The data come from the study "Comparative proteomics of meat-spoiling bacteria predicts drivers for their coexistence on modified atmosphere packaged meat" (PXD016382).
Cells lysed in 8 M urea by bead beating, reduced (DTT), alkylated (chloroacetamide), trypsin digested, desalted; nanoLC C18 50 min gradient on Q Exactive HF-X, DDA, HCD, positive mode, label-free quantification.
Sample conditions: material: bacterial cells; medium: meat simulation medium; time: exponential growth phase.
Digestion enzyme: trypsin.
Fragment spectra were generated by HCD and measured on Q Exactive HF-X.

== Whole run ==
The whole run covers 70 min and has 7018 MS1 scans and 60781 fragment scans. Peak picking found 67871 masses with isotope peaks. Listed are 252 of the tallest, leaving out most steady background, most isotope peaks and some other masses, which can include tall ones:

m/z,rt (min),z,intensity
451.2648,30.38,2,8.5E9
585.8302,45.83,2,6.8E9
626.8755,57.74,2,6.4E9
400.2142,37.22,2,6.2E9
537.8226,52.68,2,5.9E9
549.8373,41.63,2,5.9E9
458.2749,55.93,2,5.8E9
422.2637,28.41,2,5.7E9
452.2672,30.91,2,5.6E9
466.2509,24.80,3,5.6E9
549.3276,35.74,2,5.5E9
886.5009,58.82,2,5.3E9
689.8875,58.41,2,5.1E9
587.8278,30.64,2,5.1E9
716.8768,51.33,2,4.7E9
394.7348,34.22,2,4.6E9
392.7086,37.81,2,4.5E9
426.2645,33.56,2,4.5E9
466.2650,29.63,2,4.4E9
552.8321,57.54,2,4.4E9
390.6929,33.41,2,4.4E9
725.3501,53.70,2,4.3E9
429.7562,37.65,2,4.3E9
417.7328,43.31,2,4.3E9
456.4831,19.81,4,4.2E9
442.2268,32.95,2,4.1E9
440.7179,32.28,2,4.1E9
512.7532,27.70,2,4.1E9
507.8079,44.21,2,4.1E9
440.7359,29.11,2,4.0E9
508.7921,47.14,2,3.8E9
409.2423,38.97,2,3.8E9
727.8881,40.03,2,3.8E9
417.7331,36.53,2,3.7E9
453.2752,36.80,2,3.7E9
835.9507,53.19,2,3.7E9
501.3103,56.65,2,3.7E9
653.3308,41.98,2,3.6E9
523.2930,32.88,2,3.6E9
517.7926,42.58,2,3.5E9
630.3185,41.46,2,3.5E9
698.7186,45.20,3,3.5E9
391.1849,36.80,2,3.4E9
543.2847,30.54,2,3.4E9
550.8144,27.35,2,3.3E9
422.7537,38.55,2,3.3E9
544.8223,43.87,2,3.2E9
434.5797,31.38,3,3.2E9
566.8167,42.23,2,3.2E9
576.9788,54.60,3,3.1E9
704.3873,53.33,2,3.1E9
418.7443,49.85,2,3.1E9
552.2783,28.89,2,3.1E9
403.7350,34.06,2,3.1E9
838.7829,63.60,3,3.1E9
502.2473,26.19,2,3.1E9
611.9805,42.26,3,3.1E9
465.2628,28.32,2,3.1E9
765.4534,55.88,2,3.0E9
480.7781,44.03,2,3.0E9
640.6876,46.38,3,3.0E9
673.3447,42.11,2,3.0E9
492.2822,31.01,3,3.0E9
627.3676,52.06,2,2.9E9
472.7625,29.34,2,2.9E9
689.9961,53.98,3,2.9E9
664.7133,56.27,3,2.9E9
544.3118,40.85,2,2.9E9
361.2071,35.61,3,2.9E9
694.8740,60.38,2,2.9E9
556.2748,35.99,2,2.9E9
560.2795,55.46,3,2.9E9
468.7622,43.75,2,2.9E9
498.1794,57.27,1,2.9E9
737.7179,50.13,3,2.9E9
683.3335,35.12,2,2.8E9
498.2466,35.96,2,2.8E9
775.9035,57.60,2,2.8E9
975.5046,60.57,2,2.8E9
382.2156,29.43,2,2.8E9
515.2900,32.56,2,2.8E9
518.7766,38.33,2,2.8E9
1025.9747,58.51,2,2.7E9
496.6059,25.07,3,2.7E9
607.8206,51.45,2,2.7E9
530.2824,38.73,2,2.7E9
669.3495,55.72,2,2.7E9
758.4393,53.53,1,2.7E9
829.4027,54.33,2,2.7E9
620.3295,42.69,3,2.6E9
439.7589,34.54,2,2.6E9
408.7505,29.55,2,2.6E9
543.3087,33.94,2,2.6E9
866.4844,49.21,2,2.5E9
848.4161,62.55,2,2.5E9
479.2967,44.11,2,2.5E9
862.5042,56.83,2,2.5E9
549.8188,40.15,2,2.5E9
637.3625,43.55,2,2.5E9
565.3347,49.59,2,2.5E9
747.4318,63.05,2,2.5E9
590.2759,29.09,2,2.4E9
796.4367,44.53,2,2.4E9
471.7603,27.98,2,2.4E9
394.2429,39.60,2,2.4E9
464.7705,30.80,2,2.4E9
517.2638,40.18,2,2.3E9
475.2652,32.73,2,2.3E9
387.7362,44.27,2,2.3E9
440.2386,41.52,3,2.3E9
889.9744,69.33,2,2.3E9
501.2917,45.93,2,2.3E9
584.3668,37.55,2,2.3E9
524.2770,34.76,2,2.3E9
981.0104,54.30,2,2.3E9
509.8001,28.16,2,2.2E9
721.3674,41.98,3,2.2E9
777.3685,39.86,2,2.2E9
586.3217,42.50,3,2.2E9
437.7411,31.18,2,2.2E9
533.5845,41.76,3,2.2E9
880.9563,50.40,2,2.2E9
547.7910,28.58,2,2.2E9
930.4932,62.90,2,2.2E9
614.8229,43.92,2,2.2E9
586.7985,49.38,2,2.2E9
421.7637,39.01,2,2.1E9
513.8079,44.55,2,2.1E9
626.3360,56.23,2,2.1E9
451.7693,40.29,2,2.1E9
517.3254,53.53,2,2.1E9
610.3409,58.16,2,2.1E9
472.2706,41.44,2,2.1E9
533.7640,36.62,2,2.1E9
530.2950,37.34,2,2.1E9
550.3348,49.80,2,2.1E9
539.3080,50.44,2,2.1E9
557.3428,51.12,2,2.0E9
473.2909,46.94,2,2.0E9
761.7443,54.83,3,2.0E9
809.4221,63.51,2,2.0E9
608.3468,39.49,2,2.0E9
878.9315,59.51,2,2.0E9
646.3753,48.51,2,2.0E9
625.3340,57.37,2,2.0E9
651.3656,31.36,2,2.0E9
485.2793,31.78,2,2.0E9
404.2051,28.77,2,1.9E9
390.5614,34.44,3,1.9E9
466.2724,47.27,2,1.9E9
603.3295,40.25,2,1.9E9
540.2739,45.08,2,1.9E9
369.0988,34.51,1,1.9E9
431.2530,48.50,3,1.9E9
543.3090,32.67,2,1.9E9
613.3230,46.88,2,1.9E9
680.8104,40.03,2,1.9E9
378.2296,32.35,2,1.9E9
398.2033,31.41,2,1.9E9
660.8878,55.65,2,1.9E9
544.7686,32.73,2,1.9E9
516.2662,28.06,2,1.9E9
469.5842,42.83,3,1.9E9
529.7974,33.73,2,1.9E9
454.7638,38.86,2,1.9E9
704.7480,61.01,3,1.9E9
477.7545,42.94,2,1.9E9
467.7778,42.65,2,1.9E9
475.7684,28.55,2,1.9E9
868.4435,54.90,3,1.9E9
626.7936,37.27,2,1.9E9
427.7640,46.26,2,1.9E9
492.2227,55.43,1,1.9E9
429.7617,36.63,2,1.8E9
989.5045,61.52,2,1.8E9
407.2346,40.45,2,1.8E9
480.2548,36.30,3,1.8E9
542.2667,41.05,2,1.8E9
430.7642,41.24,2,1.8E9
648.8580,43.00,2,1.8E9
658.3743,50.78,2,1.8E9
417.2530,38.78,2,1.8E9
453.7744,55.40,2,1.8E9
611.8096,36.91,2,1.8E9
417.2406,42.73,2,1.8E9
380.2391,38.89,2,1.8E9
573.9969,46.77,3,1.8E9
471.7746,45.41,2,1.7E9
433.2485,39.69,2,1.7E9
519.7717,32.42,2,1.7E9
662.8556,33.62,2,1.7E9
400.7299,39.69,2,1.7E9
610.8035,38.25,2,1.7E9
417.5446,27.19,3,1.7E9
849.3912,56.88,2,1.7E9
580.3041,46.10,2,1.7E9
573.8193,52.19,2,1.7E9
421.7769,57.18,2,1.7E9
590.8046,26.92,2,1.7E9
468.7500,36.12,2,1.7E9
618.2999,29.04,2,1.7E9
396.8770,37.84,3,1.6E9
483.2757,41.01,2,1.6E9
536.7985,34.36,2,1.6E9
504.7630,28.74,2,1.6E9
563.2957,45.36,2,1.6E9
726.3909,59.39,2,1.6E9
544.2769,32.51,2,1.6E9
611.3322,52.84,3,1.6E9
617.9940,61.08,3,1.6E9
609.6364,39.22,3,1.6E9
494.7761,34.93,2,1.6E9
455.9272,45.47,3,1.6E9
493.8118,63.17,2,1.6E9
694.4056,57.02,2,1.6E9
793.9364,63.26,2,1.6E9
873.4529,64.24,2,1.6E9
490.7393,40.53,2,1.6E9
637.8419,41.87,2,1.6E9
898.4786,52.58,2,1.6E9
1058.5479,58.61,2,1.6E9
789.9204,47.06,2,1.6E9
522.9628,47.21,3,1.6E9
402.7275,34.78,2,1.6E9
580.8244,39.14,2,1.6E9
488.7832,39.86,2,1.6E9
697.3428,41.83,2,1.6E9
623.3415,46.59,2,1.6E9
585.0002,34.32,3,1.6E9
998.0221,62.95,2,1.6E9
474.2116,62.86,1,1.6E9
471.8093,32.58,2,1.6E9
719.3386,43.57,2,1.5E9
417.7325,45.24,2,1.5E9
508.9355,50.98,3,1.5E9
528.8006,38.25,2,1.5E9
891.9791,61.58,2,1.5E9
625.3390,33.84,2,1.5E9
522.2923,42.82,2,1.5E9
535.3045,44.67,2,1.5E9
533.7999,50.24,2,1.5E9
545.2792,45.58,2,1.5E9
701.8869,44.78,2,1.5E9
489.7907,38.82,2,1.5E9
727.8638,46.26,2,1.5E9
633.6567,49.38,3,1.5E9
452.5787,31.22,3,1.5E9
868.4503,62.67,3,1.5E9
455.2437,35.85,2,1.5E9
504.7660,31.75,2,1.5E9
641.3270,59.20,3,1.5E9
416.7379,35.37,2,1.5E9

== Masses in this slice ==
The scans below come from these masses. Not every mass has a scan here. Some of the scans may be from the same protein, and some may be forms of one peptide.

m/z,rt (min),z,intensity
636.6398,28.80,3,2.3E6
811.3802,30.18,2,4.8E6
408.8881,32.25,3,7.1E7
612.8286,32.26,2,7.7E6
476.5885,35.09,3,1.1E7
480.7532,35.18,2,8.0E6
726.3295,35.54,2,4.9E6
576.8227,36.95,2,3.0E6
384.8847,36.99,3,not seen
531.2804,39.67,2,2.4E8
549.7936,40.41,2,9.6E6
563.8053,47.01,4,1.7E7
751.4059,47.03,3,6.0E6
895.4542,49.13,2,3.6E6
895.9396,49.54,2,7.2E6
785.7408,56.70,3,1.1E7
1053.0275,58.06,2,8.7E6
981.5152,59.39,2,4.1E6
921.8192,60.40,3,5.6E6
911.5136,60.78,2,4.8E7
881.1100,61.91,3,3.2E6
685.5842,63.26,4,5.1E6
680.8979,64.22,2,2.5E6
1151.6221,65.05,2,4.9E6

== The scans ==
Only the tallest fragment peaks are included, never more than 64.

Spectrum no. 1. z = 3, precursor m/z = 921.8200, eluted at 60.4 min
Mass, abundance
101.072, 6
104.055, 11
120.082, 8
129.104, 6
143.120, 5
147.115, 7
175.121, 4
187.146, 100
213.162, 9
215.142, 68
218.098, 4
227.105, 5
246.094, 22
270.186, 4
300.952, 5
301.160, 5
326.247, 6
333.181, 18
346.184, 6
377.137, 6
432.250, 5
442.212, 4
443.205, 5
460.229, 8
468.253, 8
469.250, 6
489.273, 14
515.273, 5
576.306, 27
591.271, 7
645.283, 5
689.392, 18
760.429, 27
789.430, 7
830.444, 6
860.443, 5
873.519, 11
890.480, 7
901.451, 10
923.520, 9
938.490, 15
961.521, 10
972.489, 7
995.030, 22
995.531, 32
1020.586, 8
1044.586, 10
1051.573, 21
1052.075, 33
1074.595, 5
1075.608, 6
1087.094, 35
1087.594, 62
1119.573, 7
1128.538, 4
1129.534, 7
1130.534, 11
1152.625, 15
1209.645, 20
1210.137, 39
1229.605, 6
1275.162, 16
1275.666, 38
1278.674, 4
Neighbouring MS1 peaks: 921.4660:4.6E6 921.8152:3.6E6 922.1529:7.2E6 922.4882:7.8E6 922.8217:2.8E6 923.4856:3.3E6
Best match: TLMNMAILRPQTDEEFLAISGVGEK [confident]
Fragment matches: 147.115 is y1, 333.181 is y3, 432.250 is y4, 489.273 is y5, 576.306 is y6, 689.392 is y7, 760.429 is y8, 873.519 is y9, 1020.586 is y10, 1278.674 is y12, 860.443 is y16(2+), 938.490 is y17(2+), 995.030 is y18(2+), 1051.573 is y19(2+), 1087.094 is y20(2+), 1152.625 is y21(2+), 1209.645 is y22(2+), 1275.162 is y23(2+), 215.142 is b2, 346.184 is b3, 460.229 is b4, 591.271 is b5, 1044.586 is b9, 129.104 is y1-H2O, 443.205 is b4-NH3, 645.283 is b6-NH3, 187.146 is a2, 218.098 is internal MN-CO, 246.094 is internal MN, 377.137 is internal MNM, 101.072 is immonium Q, 104.055 is immonium M, 120.082 is immonium F, 995.531 is y18(2+) 13C, 1052.075 is y19(2+) 13C, 1087.594 is y20(2+) 13C, 1210.137 is y22(2+) 13C, 1275.666 is y23(2+) 13C

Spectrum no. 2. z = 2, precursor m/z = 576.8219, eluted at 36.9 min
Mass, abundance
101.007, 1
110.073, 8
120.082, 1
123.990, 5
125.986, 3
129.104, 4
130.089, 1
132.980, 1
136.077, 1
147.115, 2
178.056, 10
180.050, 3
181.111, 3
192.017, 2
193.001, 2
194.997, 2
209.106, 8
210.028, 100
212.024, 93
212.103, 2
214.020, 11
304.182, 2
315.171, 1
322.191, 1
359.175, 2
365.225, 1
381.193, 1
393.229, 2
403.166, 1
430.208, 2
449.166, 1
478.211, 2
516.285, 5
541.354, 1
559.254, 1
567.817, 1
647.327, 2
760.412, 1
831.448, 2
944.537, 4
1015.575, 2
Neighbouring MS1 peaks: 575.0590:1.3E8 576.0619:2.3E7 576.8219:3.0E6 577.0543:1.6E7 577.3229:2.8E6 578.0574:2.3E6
Best match: HALAIMPTGGGK [fairly confident]
Fragment matches: 147.115 is y1, 516.285 is y6, 647.327 is y7, 760.412 is y8, 831.448 is y9, 944.537 is y10, 1015.575 is y11, 209.106 is b2, 322.191 is b3, 393.229 is b4, 129.104 is y1-H2O, 130.089 is y1-NH3, 304.182 is b3-H2O, 181.111 is a2, 567.817 is precursor-H2O(2+), 110.073 is immonium H

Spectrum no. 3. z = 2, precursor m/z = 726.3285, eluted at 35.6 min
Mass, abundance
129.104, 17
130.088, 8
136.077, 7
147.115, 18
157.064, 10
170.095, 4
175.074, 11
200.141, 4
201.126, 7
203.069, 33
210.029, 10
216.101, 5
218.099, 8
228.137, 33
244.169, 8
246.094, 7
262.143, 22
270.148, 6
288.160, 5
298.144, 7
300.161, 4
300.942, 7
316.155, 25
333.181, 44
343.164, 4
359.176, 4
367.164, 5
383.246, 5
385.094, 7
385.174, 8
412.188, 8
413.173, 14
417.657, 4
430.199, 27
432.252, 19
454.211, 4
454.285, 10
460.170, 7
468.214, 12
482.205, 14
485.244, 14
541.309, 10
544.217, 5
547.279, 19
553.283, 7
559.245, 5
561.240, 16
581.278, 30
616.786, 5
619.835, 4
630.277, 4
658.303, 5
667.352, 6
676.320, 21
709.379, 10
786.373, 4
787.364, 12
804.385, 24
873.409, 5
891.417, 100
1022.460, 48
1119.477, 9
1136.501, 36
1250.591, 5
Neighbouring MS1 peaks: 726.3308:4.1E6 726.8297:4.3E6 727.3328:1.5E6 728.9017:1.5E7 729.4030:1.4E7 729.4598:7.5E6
Best match: SDLNMSQEDVADK [confident]
Fragment matches: 147.115 is y1, 262.143 is y2, 333.181 is y3, 432.252 is y4, 547.279 is y5, 676.320 is y6, 804.385 is y7, 891.417 is y8, 1022.460 is y9, 1136.501 is y10, 203.069 is b2, 316.155 is b3, 430.199 is b4, 561.240 is b5, 1119.477 is b10, 129.104 is y1-H2O, 130.088 is y1-NH3, 786.373 is y7-H2O, 787.364 is y7-NH3, 873.409 is y8-H2O, 616.786 is y11-NH3(2+), 298.144 is b3-H2O, 412.188 is b4-H2O, 413.173 is b4-NH3, 544.217 is b5-NH3, 175.074 is a2, 288.160 is a3, 200.141 is internal LN-CO, 216.101 is internal SQ, 218.099 is internal NM-CO, 228.137 is internal LN, 246.094 is internal NM, 343.164 is internal DLN, 359.176 is internal LNM, 460.170 is internal SQED

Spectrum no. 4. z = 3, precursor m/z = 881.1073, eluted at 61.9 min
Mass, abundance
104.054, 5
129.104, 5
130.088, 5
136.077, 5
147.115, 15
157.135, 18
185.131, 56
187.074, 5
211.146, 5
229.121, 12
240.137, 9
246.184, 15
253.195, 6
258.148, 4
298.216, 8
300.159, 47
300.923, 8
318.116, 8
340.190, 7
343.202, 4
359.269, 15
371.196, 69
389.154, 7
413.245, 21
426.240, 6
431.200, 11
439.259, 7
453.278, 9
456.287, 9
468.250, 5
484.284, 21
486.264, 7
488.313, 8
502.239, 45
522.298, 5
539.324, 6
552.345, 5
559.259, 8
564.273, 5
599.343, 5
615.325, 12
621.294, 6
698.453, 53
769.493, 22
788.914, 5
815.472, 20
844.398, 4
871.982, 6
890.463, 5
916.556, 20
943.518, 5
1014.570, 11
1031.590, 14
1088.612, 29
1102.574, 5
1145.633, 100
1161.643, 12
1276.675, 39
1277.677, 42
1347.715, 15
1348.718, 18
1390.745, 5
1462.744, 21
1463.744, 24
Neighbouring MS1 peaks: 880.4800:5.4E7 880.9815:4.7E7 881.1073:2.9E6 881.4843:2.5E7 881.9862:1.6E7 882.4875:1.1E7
Best match: AIDHVTFDIYEGEIFGLVGESGSGK selected as M+1 [doubtful]
Fragment matches: 147.115 is y1, 564.273 is y6, 621.294 is y7, 890.463 is y10, 185.131 is b2, 300.159 is b3, 129.104 is y1-H2O, 130.088 is y1-NH3, 157.135 is a2, 136.077 is immonium Y

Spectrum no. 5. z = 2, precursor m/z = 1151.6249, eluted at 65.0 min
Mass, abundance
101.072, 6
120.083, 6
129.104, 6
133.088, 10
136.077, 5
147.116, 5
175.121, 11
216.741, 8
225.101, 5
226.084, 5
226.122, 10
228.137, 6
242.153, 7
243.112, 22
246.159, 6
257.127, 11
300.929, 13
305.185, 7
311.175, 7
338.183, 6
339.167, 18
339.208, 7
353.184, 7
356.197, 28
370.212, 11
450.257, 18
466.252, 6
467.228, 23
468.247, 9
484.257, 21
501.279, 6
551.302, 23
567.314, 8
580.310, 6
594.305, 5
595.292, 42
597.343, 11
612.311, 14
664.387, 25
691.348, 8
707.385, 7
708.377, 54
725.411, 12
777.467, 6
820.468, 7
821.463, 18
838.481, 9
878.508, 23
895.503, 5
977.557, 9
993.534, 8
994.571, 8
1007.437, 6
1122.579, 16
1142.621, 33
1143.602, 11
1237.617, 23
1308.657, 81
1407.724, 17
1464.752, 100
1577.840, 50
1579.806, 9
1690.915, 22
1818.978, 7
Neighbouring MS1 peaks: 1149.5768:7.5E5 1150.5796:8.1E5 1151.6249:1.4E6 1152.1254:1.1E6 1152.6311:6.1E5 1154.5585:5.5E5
Best match: QNLQQLLGVADEDTILTGFAR [confident]
Fragment matches: 175.121 is y1, 246.159 is y2, 450.257 is y4, 551.302 is y5, 664.387 is y6, 777.467 is y7, 878.508 is y8, 993.534 is y9, 1122.579 is y10, 1237.617 is y11, 1308.657 is y12, 1407.724 is y13, 1464.752 is y14, 1577.840 is y15, 1690.915 is y16, 1818.978 is y17, 243.112 is b2, 356.197 is b3, 484.257 is b4, 612.311 is b5, 725.411 is b6, 838.481 is b7, 895.503 is b8, 994.571 is b9, 225.101 is b2-H2O, 226.084 is b2-NH3, 338.183 is b3-H2O, 339.167 is b3-NH3, 466.252 is b4-H2O, 467.228 is b4-NH3, 594.305 is b5-H2O, 595.292 is b5-NH3, 707.385 is b6-H2O, 708.377 is b6-NH3, 820.468 is b7-H2O, 821.463 is b7-NH3, 977.557 is b9-NH3, 101.072 is a1, 1142.621 is precursor-H2O(2+), 228.137 is internal NL, 242.153 is internal LQ, 257.127 is internal QQ, 370.212 is internal LQQ, 120.083 is immonium F

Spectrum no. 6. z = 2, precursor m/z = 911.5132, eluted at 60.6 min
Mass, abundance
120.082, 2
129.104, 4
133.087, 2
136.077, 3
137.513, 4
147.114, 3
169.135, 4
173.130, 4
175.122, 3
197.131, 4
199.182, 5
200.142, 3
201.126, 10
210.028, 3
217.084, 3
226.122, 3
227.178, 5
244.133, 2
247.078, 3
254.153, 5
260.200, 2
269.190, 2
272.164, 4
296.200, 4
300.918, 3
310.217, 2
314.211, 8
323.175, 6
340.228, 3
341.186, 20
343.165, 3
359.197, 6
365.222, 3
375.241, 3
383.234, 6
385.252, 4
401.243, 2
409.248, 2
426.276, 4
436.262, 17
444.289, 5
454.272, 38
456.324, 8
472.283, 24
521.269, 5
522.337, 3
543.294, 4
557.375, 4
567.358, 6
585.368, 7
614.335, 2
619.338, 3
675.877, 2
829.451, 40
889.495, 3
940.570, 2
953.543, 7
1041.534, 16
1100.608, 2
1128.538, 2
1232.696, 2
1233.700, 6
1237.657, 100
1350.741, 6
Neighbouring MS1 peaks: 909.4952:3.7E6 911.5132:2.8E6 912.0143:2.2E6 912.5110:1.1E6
Best match: SLLSAIPVPDPEVESLR [confident]
Fragment matches: 175.122 is y1, 375.241 is y3, 829.451 is y7, 1041.534 is y9, 521.269 is y9(2+), 1237.657 is y11, 619.338 is y11(2+), 1350.741 is y12, 675.877 is y12(2+), 201.126 is b2, 314.211 is b3, 401.243 is b4, 472.283 is b5, 585.368 is b6, 296.200 is b3-H2O, 383.234 is b4-H2O, 454.272 is b5-H2O, 567.358 is b6-H2O, 173.130 is a2, 444.289 is a5, 557.375 is a6, 169.135 is internal PV-CO, 197.131 is internal PV, 199.182 is internal LL-CO, 217.084 is internal ES, 227.178 is internal LL, 254.153 is internal LSA-H2O, 272.164 is internal LSA, 310.217 is internal IPV, 385.252 is internal LLSA

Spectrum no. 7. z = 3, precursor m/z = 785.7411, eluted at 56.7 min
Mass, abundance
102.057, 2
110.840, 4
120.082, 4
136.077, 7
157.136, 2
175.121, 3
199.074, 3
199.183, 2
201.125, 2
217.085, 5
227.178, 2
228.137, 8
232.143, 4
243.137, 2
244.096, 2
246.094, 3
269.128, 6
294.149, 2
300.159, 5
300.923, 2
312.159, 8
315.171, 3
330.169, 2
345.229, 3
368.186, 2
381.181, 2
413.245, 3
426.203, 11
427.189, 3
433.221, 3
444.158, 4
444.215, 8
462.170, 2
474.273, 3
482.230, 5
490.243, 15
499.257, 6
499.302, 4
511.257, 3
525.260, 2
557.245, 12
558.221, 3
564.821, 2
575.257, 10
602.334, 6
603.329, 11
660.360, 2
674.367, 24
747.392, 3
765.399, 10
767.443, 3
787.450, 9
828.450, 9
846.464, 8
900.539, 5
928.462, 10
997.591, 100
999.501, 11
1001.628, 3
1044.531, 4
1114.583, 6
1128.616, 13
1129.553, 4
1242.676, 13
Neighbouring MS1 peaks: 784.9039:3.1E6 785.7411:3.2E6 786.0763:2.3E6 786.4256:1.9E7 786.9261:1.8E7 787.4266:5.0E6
Best match: FVIHYSVPGNIEAYYQEIGR [confident]
Fragment matches: 175.121 is y1, 232.143 is y2, 345.229 is y3, 474.273 is y4, 602.334 is y5, 765.399 is y6, 928.462 is y7, 999.501 is y8, 660.360 is b5, 747.392 is b6, 846.464 is b7, 1114.583 is b10, 828.450 is b7-H2O, 102.057 is immonium E, 120.082 is immonium F, 136.077 is immonium Y
Looks chimeric with: ESINMPLIALGGSNR (2+, m/z 786.42): 217.085 is b2, 330.169 is b3, 433.221 is y4, 444.215 is b4, 490.243 is y5, 575.257 is b5, 603.329 is y6, 674.367 is y7, 787.450 is y8, 900.539 is y9, 997.591 is y10, 1242.676 is y12

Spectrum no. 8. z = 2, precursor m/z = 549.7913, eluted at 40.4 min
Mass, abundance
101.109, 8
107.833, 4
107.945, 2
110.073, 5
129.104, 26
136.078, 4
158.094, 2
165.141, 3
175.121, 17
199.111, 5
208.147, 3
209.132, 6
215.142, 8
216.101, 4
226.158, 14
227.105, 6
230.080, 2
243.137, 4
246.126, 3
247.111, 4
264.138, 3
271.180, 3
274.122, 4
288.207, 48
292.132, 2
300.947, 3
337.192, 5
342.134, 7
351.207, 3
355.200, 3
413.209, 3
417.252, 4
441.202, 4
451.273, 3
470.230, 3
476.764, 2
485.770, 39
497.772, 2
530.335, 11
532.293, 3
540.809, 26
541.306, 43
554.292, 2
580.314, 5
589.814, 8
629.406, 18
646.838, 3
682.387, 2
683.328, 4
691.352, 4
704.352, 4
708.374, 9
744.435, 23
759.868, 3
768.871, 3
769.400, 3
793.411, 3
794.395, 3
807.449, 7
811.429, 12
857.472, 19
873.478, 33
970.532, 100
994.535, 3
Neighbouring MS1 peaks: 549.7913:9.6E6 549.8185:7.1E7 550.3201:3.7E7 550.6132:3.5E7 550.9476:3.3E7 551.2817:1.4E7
Best match: QYVQEYLR [confident]
Fragment matches: 175.121 is y1, 288.207 is y2, 451.273 is y3, 580.314 is y4, 708.374 is y5, 807.449 is y6, 292.132 is b2, 158.094 is y1-NH3, 271.180 is y2-NH3, 691.352 is y5-NH3, 274.122 is b2-H2O, 264.138 is a2, 136.078 is immonium Y
Looks chimeric with: KPEDVLEIR (2+, m/z 549.82): 226.158 is b2, 355.200 is b3, 417.252 is y3, 470.230 is b4, 530.335 is y4, 629.406 is y5, 682.387 is b6, 744.435 is y6, 811.429 is b7, 873.478 is y7, 970.532 is y8

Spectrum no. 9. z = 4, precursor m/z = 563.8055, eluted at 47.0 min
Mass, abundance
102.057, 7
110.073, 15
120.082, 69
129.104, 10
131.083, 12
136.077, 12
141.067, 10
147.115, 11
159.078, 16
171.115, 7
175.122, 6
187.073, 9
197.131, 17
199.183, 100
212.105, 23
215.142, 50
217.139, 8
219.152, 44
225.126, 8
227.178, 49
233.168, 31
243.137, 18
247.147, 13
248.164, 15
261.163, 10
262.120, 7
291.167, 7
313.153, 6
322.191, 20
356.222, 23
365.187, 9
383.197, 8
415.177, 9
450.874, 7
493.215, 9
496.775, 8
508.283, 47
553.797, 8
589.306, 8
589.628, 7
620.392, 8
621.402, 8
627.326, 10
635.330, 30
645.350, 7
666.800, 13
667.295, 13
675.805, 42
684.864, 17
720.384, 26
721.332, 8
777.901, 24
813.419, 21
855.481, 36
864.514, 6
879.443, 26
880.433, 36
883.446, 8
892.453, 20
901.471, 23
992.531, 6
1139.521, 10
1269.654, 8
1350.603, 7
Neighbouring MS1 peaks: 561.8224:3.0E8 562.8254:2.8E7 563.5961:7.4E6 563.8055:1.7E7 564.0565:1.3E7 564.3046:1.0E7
Best match: LLEIGTADAVYNHPLHPYTK [confident]
Fragment matches: 147.115 is y1, 248.164 is y2, 508.283 is y4, 855.481 is y7, 496.775 is y8(2+), 553.797 is y9(2+), 1269.654 is y10, 635.330 is y10(2+), 684.864 is y11(2+), 720.384 is y12(2+), 777.901 is y13(2+), 813.419 is y14(2+), 892.453 is y16(2+), 227.178 is b2, 356.222 is b3, 129.104 is y1-H2O, 627.326 is y5-H2O, 883.446 is y16-H2O(2+), 199.183 is a2, 131.083 is internal GT-CO, 141.067 is internal GT-H2O, 159.078 is internal GT, 171.115 is internal IG, 187.073 is internal AD, 215.142 is internal LE-CO, 225.126 is internal LE-H2O, 243.137 is internal LE, 415.177 is internal YNH, 102.057 is immonium E, 110.073 is immonium H, 136.077 is immonium Y

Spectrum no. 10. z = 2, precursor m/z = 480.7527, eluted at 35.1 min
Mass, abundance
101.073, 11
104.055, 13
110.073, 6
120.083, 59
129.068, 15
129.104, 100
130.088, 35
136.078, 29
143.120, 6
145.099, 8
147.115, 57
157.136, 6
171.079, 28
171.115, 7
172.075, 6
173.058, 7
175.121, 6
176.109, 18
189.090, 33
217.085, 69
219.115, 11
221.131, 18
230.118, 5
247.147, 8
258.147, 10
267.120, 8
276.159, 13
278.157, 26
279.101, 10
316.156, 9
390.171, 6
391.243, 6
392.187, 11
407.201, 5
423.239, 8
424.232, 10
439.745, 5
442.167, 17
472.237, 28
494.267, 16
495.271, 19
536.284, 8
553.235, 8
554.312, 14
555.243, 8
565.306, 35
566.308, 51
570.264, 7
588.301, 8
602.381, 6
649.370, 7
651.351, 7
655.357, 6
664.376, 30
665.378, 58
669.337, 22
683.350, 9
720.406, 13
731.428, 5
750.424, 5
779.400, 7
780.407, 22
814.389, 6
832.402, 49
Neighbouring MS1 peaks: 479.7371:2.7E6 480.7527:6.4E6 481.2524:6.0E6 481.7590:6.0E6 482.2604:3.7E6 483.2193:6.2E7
Best match: KYDYLMK [confident]
Fragment matches: 147.115 is y1, 278.157 is y2, 391.243 is y3, 554.312 is y4, 669.337 is y5, 832.402 is y6, 407.201 is b3, 570.264 is b4, 683.350 is b5, 814.389 is b6, 129.104 is y1-H2O, 130.088 is y1-NH3, 390.171 is b3-NH3, 553.235 is b4-NH3, 655.357 is a5, 472.237 is precursor-NH3(2+), 392.187 is internal DYL, 442.167 is internal YDY, 104.055 is immonium M, 136.078 is immonium Y

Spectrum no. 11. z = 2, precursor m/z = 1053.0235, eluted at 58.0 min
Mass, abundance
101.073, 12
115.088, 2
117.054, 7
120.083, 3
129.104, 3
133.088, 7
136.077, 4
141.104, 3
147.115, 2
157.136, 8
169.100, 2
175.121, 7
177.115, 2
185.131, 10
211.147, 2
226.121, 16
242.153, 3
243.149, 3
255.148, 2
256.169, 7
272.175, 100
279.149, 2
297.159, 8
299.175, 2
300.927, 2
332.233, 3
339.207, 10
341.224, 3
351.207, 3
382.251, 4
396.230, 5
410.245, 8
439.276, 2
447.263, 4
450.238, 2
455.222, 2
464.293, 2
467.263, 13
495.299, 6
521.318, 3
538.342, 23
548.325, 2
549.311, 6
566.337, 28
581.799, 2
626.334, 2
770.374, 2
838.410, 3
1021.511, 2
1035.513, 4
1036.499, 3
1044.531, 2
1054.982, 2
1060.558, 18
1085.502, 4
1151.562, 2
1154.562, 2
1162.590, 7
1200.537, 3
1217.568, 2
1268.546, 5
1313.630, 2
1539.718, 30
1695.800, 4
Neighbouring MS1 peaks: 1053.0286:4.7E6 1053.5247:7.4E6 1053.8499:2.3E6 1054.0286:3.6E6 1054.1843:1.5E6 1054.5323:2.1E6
Best match: APQLGVPEIDSSEFTFDPR [confident]
Fragment matches: 175.121 is y1, 272.175 is y2, 1085.502 is y9, 1200.537 is y10, 1539.718 is y13, 1695.800 is y15, 169.100 is b2, 297.159 is b3, 410.245 is b4, 467.263 is b5, 566.337 is b6, 255.148 is y2-NH3, 279.149 is b3-H2O, 450.238 is b5-NH3, 548.325 is b6-H2O, 549.311 is b6-NH3, 141.104 is a2, 382.251 is a4, 538.342 is a6, 226.121 is internal PQ, 242.153 is internal QL, 299.175 is internal QLG, 339.207 is internal PQL, 396.230 is internal PQLG, 455.222 is internal PEID, 495.299 is internal PQLGV, 101.073 is immonium Q, 120.083 is immonium F

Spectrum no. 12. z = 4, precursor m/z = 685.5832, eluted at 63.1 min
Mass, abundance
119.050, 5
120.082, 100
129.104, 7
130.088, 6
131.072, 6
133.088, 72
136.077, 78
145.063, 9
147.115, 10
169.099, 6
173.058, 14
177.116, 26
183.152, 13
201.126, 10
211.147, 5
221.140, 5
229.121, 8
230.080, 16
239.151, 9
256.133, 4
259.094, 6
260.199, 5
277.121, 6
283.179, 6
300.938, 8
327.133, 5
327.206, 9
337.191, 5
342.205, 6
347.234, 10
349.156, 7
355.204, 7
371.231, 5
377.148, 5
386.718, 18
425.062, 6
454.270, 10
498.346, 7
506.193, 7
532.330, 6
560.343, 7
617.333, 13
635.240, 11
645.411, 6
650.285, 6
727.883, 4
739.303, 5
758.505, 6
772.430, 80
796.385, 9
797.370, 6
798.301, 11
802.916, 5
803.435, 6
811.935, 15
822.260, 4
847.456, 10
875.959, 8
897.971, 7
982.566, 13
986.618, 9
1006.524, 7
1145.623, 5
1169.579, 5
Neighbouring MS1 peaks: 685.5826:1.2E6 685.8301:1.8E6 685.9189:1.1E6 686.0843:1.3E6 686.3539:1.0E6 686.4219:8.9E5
Best match: not identified

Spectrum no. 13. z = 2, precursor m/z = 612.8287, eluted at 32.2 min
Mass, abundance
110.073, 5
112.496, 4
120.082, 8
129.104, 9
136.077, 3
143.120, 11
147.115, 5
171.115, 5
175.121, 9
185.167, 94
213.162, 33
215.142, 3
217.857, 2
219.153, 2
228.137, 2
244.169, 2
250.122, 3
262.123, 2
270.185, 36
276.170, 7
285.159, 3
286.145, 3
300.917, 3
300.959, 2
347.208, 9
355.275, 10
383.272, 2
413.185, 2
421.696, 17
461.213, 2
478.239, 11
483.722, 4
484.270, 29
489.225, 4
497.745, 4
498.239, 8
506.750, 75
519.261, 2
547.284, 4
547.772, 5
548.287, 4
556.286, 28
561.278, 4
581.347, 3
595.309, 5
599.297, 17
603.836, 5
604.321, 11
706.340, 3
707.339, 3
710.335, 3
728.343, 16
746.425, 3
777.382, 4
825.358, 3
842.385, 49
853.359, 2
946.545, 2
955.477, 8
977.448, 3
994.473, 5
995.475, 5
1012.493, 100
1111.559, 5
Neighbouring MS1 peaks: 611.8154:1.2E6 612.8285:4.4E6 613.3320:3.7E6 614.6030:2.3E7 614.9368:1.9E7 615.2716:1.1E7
Best match: LVGLNEDHATR [confident]
Fragment matches: 175.121 is y1, 276.170 is y2, 347.208 is y3, 484.270 is y4, 599.297 is y5, 728.343 is y6, 842.385 is y7, 421.696 is y7(2+), 955.477 is y8, 478.239 is y8(2+), 1012.493 is y9, 506.750 is y9(2+), 1111.559 is y10, 556.286 is y10(2+), 213.162 is b2, 270.185 is b3, 383.272 is b4, 710.335 is y6-H2O, 825.358 is y7-NH3, 413.185 is y7-NH3(2+), 995.475 is y9-NH3, 497.745 is y9-H2O(2+), 498.239 is y9-NH3(2+), 547.284 is y10-H2O(2+), 547.772 is y10-NH3(2+), 185.167 is a2, 355.275 is a4, 604.321 is precursor-NH3(2+), 143.120 is internal GL-CO, 171.115 is internal GL, 228.137 is internal LN, 285.159 is internal GLN, 110.073 is immonium H

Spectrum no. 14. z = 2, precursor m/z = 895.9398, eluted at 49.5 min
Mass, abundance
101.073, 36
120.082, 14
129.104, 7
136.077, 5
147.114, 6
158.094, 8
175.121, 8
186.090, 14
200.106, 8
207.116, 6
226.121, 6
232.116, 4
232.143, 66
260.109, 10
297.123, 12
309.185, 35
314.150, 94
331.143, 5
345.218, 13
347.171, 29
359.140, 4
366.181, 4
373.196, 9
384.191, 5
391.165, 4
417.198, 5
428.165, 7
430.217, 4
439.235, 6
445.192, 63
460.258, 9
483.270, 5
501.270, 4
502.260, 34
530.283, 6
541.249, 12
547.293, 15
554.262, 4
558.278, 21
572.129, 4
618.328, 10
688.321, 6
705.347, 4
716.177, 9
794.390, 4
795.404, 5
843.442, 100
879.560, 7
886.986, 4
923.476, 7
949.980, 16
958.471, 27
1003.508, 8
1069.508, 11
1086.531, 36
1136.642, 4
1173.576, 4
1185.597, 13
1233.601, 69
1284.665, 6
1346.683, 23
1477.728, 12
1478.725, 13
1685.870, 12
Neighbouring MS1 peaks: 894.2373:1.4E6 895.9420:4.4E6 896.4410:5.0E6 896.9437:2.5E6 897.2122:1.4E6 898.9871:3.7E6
Best match: NAQMIFQDPQASLN[+0.9840]GR [confident]
Fragment matches: 175.121 is y1, 232.143 is y2, 347.171 is y3, 460.258 is y4, 547.293 is y5, 618.328 is y6, 843.442 is y8, 958.471 is y9, 1086.531 is y10, 1233.601 is y11, 1346.683 is y12, 1477.728 is y13, 186.090 is b2, 314.150 is b3, 445.192 is b4, 558.278 is b5, 705.347 is b6, 1069.508 is y10-NH3, 794.390 is y14-H2O(2+), 297.123 is b3-NH3, 428.165 is b4-NH3, 541.249 is b5-NH3, 688.321 is b6-NH3, 158.094 is a2, 417.198 is a4, 530.283 is a5, 200.106 is internal AQ, 226.121 is internal PQ, 232.116 is internal QM-CO, 260.109 is internal QM, 373.196 is internal QMI, 384.191 is internal PQAS, 391.165 is internal FQD, 101.073 is immonium Q, 120.082 is immonium F, 1478.725 is y13 13C

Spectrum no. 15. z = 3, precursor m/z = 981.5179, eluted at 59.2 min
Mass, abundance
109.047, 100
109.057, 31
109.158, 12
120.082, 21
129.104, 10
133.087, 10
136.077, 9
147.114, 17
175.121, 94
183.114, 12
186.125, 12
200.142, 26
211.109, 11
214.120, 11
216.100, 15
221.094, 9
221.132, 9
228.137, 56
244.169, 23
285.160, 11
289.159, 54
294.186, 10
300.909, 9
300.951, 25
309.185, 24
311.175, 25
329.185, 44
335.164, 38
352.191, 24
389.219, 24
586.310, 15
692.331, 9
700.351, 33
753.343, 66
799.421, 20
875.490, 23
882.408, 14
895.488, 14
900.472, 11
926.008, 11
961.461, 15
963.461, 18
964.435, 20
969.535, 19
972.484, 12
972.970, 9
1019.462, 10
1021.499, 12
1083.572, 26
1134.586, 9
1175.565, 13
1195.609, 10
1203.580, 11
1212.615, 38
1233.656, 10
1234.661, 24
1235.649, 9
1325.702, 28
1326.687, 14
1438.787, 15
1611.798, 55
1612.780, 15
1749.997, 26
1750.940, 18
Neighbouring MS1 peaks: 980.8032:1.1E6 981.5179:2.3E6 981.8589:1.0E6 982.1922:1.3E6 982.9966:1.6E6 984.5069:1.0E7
Best match: no reliable match

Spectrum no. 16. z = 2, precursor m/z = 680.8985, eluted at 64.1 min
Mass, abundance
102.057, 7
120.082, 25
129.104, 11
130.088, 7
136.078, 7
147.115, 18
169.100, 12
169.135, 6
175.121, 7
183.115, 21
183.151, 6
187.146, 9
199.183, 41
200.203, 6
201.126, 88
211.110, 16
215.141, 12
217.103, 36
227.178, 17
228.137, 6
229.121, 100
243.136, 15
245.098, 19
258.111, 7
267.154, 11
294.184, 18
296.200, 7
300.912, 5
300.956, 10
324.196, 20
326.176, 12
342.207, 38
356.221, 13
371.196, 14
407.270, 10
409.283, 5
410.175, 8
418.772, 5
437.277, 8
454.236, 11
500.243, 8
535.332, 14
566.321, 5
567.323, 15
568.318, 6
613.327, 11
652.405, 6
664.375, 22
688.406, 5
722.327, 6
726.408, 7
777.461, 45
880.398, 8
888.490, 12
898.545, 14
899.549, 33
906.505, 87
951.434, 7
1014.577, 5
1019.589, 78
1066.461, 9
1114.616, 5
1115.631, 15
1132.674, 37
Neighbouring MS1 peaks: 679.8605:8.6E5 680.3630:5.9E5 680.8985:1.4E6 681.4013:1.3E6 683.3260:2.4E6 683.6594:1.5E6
Best match: EVIIELEQIFK [confident]
Fragment matches: 147.115 is y1, 294.184 is y2, 407.270 is y3, 535.332 is y4, 664.375 is y5, 777.461 is y6, 906.505 is y7, 1019.589 is y8, 1132.674 is y9, 229.121 is b2, 342.207 is b3, 129.104 is y1-H2O, 130.088 is y1-NH3, 888.490 is y7-H2O, 211.110 is b2-H2O, 324.196 is b3-H2O, 437.277 is b4-H2O, 566.321 is b5-H2O, 102.057 is a1, 201.126 is a2, 199.183 is internal II-CO, 215.141 is internal IE-CO, 227.178 is internal II, 243.136 is internal IE, 258.111 is internal EQ, 356.221 is internal IIE, 371.196 is internal LEQ, 500.243 is internal ELEQ, 120.082 is immonium F

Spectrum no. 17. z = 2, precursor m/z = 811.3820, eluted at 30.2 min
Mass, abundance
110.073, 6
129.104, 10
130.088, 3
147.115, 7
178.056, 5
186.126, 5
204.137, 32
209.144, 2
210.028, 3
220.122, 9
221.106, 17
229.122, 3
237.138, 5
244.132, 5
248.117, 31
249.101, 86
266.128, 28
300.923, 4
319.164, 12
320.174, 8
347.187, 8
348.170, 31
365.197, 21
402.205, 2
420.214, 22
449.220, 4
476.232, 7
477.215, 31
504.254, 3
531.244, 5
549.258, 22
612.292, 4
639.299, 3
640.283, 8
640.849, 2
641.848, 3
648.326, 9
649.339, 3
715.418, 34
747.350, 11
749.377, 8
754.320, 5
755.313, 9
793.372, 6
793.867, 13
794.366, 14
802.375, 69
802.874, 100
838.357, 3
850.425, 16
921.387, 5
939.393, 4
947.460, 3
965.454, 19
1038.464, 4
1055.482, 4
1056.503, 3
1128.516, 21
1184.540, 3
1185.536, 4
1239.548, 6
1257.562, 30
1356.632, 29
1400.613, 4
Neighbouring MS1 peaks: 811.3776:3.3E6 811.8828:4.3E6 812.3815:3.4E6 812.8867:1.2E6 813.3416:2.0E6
Best match: QHVEYDTTVETDGK [confident]
Fragment matches: 147.115 is y1, 204.137 is y2, 319.164 is y3, 420.214 is y4, 549.258 is y5, 648.326 is y6, 749.377 is y7, 850.425 is y8, 965.454 is y9, 1128.516 is y10, 1257.562 is y11, 1356.632 is y12, 747.350 is y13(2+), 266.128 is b2, 365.197 is b3, 129.104 is y1-H2O, 130.088 is y1-NH3, 186.126 is y2-H2O, 402.205 is y4-H2O, 531.244 is y5-H2O, 1239.548 is y11-H2O, 248.117 is b2-H2O, 249.101 is b2-NH3, 347.187 is b3-H2O, 348.170 is b3-NH3, 476.232 is b4-H2O, 477.215 is b4-NH3, 639.299 is b5-H2O, 640.283 is b5-NH3, 754.320 is b6-H2O, 755.313 is b6-NH3, 1055.482 is b9-H2O, 1184.540 is b10-H2O, 1400.613 is b12-H2O, 802.375 is precursor-H2O(2+), 802.874 is precursor-NH3(2+), 209.144 is internal HV-CO, 229.122 is internal VE, 237.138 is internal HV, 110.073 is immonium H, 1185.536 is b10-H2O 13C

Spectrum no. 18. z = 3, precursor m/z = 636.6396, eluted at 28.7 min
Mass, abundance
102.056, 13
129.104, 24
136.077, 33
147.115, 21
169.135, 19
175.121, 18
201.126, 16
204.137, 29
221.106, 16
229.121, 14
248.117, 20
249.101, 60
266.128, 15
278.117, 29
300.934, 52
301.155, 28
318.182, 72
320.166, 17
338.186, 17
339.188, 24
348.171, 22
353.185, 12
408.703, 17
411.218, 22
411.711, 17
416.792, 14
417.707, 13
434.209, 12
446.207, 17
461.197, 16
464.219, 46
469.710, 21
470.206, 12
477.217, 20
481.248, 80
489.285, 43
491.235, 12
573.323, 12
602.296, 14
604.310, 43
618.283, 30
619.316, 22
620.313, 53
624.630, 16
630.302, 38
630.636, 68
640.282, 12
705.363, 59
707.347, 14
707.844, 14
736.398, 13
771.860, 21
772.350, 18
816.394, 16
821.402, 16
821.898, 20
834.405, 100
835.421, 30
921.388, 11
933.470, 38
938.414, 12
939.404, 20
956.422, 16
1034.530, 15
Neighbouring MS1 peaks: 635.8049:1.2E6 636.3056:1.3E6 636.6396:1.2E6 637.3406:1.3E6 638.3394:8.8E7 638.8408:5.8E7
Best match: QHVEYDTTVETDGKER selected as M+1 [confident]
Fragment matches: 175.121 is y1, 489.285 is y4, 604.310 is y5, 705.363 is y6, 353.185 is y6(2+), 834.405 is y7, 417.707 is y7(2+), 933.470 is y8, 1034.530 is y9, 771.860 is y13(2+), 821.402 is y14(2+), 266.128 is b2, 816.394 is y7-H2O, 408.703 is y7-H2O(2+), 248.117 is b2-H2O, 249.101 is b2-NH3, 348.171 is b3-NH3, 477.217 is b4-NH3, 640.282 is b5-NH3, 956.422 is b8-H2O, 630.302 is precursor-H2O(3+), 630.636 is precursor-NH3(3+), 301.155 is internal DGK, 102.056 is immonium E, 136.077 is immonium Y, 821.898 is y14(2+) 13C

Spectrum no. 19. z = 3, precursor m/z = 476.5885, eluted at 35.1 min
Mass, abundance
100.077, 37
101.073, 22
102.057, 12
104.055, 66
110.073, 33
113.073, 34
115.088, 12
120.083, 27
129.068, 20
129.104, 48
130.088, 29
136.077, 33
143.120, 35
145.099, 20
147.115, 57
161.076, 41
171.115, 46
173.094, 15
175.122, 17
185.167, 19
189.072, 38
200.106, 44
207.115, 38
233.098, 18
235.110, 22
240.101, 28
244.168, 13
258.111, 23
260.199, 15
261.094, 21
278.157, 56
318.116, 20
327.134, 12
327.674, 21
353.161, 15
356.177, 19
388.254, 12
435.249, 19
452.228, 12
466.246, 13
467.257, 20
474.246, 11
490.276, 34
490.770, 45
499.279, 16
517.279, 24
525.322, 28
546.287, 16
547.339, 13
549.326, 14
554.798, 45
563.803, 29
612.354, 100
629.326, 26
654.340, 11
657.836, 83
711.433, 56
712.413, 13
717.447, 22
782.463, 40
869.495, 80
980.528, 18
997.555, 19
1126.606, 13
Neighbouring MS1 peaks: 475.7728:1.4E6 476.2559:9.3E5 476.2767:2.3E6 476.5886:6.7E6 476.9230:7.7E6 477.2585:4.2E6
Best match: LGMEQSAVSHQLK [confident]
Fragment matches: 147.115 is y1, 260.199 is y2, 525.322 is y4, 612.354 is y5, 782.463 is y7, 869.495 is y8, 435.249 is y8(2+), 997.555 is y9, 499.279 is y9(2+), 1126.606 is y10, 563.803 is y10(2+), 629.326 is y11(2+), 657.836 is y12(2+), 171.115 is b2, 129.104 is y1-H2O, 130.088 is y1-NH3, 980.528 is y9-NH3, 490.276 is y9-H2O(2+), 490.770 is y9-NH3(2+), 554.798 is y10-H2O(2+), 143.120 is a2, 161.076 is internal GM-CO, 189.072 is internal GM, 233.098 is internal ME-CO, 240.101 is internal EQ-H2O, 258.111 is internal EQ, 261.094 is internal ME, 318.116 is internal GME, 353.161 is internal SHQ, 452.228 is internal VSHQ, 466.246 is internal SHQL, 101.073 is immonium Q, 102.057 is immonium E, 104.055 is immonium M, 110.073 is immonium H

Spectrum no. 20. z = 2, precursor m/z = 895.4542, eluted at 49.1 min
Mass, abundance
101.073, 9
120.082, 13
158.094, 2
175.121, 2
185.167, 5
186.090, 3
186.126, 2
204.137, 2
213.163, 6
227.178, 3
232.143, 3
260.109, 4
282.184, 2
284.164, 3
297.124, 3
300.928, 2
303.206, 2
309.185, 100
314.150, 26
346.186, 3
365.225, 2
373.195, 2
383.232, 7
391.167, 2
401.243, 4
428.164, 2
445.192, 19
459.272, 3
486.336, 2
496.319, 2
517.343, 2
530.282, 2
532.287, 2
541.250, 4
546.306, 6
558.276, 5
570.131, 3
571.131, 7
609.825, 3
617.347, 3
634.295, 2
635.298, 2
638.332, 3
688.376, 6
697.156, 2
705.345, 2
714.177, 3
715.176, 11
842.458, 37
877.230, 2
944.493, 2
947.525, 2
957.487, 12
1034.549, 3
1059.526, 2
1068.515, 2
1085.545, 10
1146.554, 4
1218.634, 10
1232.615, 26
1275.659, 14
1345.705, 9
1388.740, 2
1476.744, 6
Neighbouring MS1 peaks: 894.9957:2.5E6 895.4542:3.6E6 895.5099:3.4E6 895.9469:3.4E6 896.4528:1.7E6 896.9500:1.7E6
Compared with scan 14, this peptide measures about 0.97 Da lighter. Shared peaks include scan 14's b2, b3, b4, b5, b6, y1 and y2. Shifted by that mass: that scan's y6 to 617.347, y8 to 842.458, y9 to 957.487, y10 to 1085.545, y11 to 1232.615.
Best match: NAQMIFQDPQASLNGR [fairly confident]
Fragment matches: 175.121 is y1, 232.143 is y2, 346.186 is y3, 459.272 is y4, 546.306 is y5, 617.347 is y6, 842.458 is y8, 957.487 is y9, 1085.545 is y10, 1232.615 is y11, 1345.705 is y12, 1476.744 is y13, 186.090 is b2, 314.150 is b3, 445.192 is b4, 558.276 is b5, 705.345 is b6, 1068.515 is y10-NH3, 297.124 is b3-NH3, 428.164 is b4-NH3, 541.250 is b5-NH3, 158.094 is a2, 530.282 is a5, 260.109 is internal QM, 373.195 is internal QMI, 391.167 is internal FQD, 101.073 is immonium Q, 120.082 is immonium F

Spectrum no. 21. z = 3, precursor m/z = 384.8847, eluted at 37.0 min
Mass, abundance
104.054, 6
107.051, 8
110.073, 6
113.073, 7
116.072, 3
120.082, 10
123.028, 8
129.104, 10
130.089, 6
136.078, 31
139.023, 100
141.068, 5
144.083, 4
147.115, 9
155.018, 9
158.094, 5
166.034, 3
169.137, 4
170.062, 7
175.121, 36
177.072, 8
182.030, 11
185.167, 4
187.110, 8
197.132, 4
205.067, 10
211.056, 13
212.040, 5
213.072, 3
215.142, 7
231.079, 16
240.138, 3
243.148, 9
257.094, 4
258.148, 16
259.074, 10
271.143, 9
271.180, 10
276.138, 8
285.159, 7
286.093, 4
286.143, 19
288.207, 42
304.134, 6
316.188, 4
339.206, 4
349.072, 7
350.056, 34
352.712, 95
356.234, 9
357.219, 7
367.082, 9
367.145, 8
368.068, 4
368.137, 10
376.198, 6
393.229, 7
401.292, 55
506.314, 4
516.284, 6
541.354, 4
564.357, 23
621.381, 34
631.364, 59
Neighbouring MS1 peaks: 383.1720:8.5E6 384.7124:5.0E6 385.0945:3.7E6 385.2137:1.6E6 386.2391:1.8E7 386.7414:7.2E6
The same neutral mass as scan 2, at another charge and at about the same time. Shared peaks include scan 2's b4, y1 and y6.
Best match: HALAIMPTGGGK [fairly confident]
Fragment matches: 147.115 is y1, 516.284 is y6, 393.229 is b4, 506.314 is b5, 130.089 is y1-NH3, 187.110 is y2-NH3, 104.054 is immonium M, 110.073 is immonium H

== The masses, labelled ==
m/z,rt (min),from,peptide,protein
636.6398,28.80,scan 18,QHVEYDTTVETDGKER selected as M+1,ABC transporter ATP-binding protein (A0ABS7V1S3)
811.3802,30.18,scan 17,QHVEYDTTVETDGK,ABC transporter ATP-binding protein (A0ABS7V1S3)
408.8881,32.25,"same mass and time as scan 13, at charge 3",LVGLNEDHATR,ABC transporter ATP-binding protein (A0ABS7V1S3)
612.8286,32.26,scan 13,LVGLNEDHATR,ABC transporter ATP-binding protein (A0ABS7V1S3)
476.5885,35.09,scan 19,LGMEQSAVSHQLK,Winged helix-turn-helix transcriptional regulator (A0AB35FXZ1)
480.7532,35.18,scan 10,KYDYLMK,recQ
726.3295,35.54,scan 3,SDLNMSQEDVADK,Helix-turn-helix transcriptional regulator (A0ABS7V148)
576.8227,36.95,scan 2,HALAIMPTGGGK,recQ
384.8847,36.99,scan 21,HALAIMPTGGGK,recQ
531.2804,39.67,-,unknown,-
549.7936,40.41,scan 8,QYVQEYLR,recQ
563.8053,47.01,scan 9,LLEIGTADAVYNHPLHPYTK,ABC transporter ATP-binding protein (A0ABS7V1S3)
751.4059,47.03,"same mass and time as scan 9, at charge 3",LLEIGTADAVYNHPLHPYTK,ABC transporter ATP-binding protein (A0ABS7V1S3)
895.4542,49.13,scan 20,NAQMIFQDPQASLNGR,ABC transporter ATP-binding protein (A0ABS7V1S3)
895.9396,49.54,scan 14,NAQMIFQDPQASLN[+0.9840]GR,ABC transporter ATP-binding protein (A0ABS7V1S3)
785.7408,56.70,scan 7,FVIHYSVPGNIEAYYQEIGR,recQ
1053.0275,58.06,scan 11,APQLGVPEIDSSEFTFDPR,Helix-turn-helix transcriptional regulator (A0ABS7V148)
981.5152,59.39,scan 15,unknown,-
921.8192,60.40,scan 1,TLMNMAILRPQTDEEFLAISGVGEK,recQ
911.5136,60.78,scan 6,SLLSAIPVPDPEVESLR,ABC transporter ATP-binding protein (A0ABS7V1S3)
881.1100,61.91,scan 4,AIDHVTFDIYEGEIFGLVGESGSGK selected as M+1 (only a guess),"ABC transporter ATP-binding protein (A0ABS7V1S3), if the peptide is right"
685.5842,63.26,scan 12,unknown,-
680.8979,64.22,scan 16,EVIIELEQIFK,Winged helix-turn-helix transcriptional regulator (A0AB35FXZ1)
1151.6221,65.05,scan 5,QNLQQLLGVADEDTILTGFAR,recQ

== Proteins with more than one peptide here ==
- Scans 1, 2, 5, 7, 8, 10 and 21: 6 peptides of DNA helicase RecQ (recQ, A0AB35FZ45). These scans cover residues 35-46, 184-204, 219-226, 301-320, 444-450 and 561-585 of its 602 residues.
- Scans 3 and 11: 2 peptides of Helix-turn-helix transcriptional regulator (KIJ07_01190, A0ABS7V148). These scans cover residues 19-31 and 76-94 of its 137 residues.
- Scans 6, 9, 13, 14, 17, 18 and 20: 6 peptides of ABC transporter ATP-binding protein (KIJ07_01305, A0ABS7V1S3). These scans cover residues 92-107, 140-150 and 233-285 of its 312 residues. Scan 4 may belong here too.
- Scans 16 and 19: 2 peptides of Winged helix-turn-helix transcriptional regulator (KII88_02705, A0AB35FXZ1). These scans cover residues 4-14 and 42-54 of its 100 residues.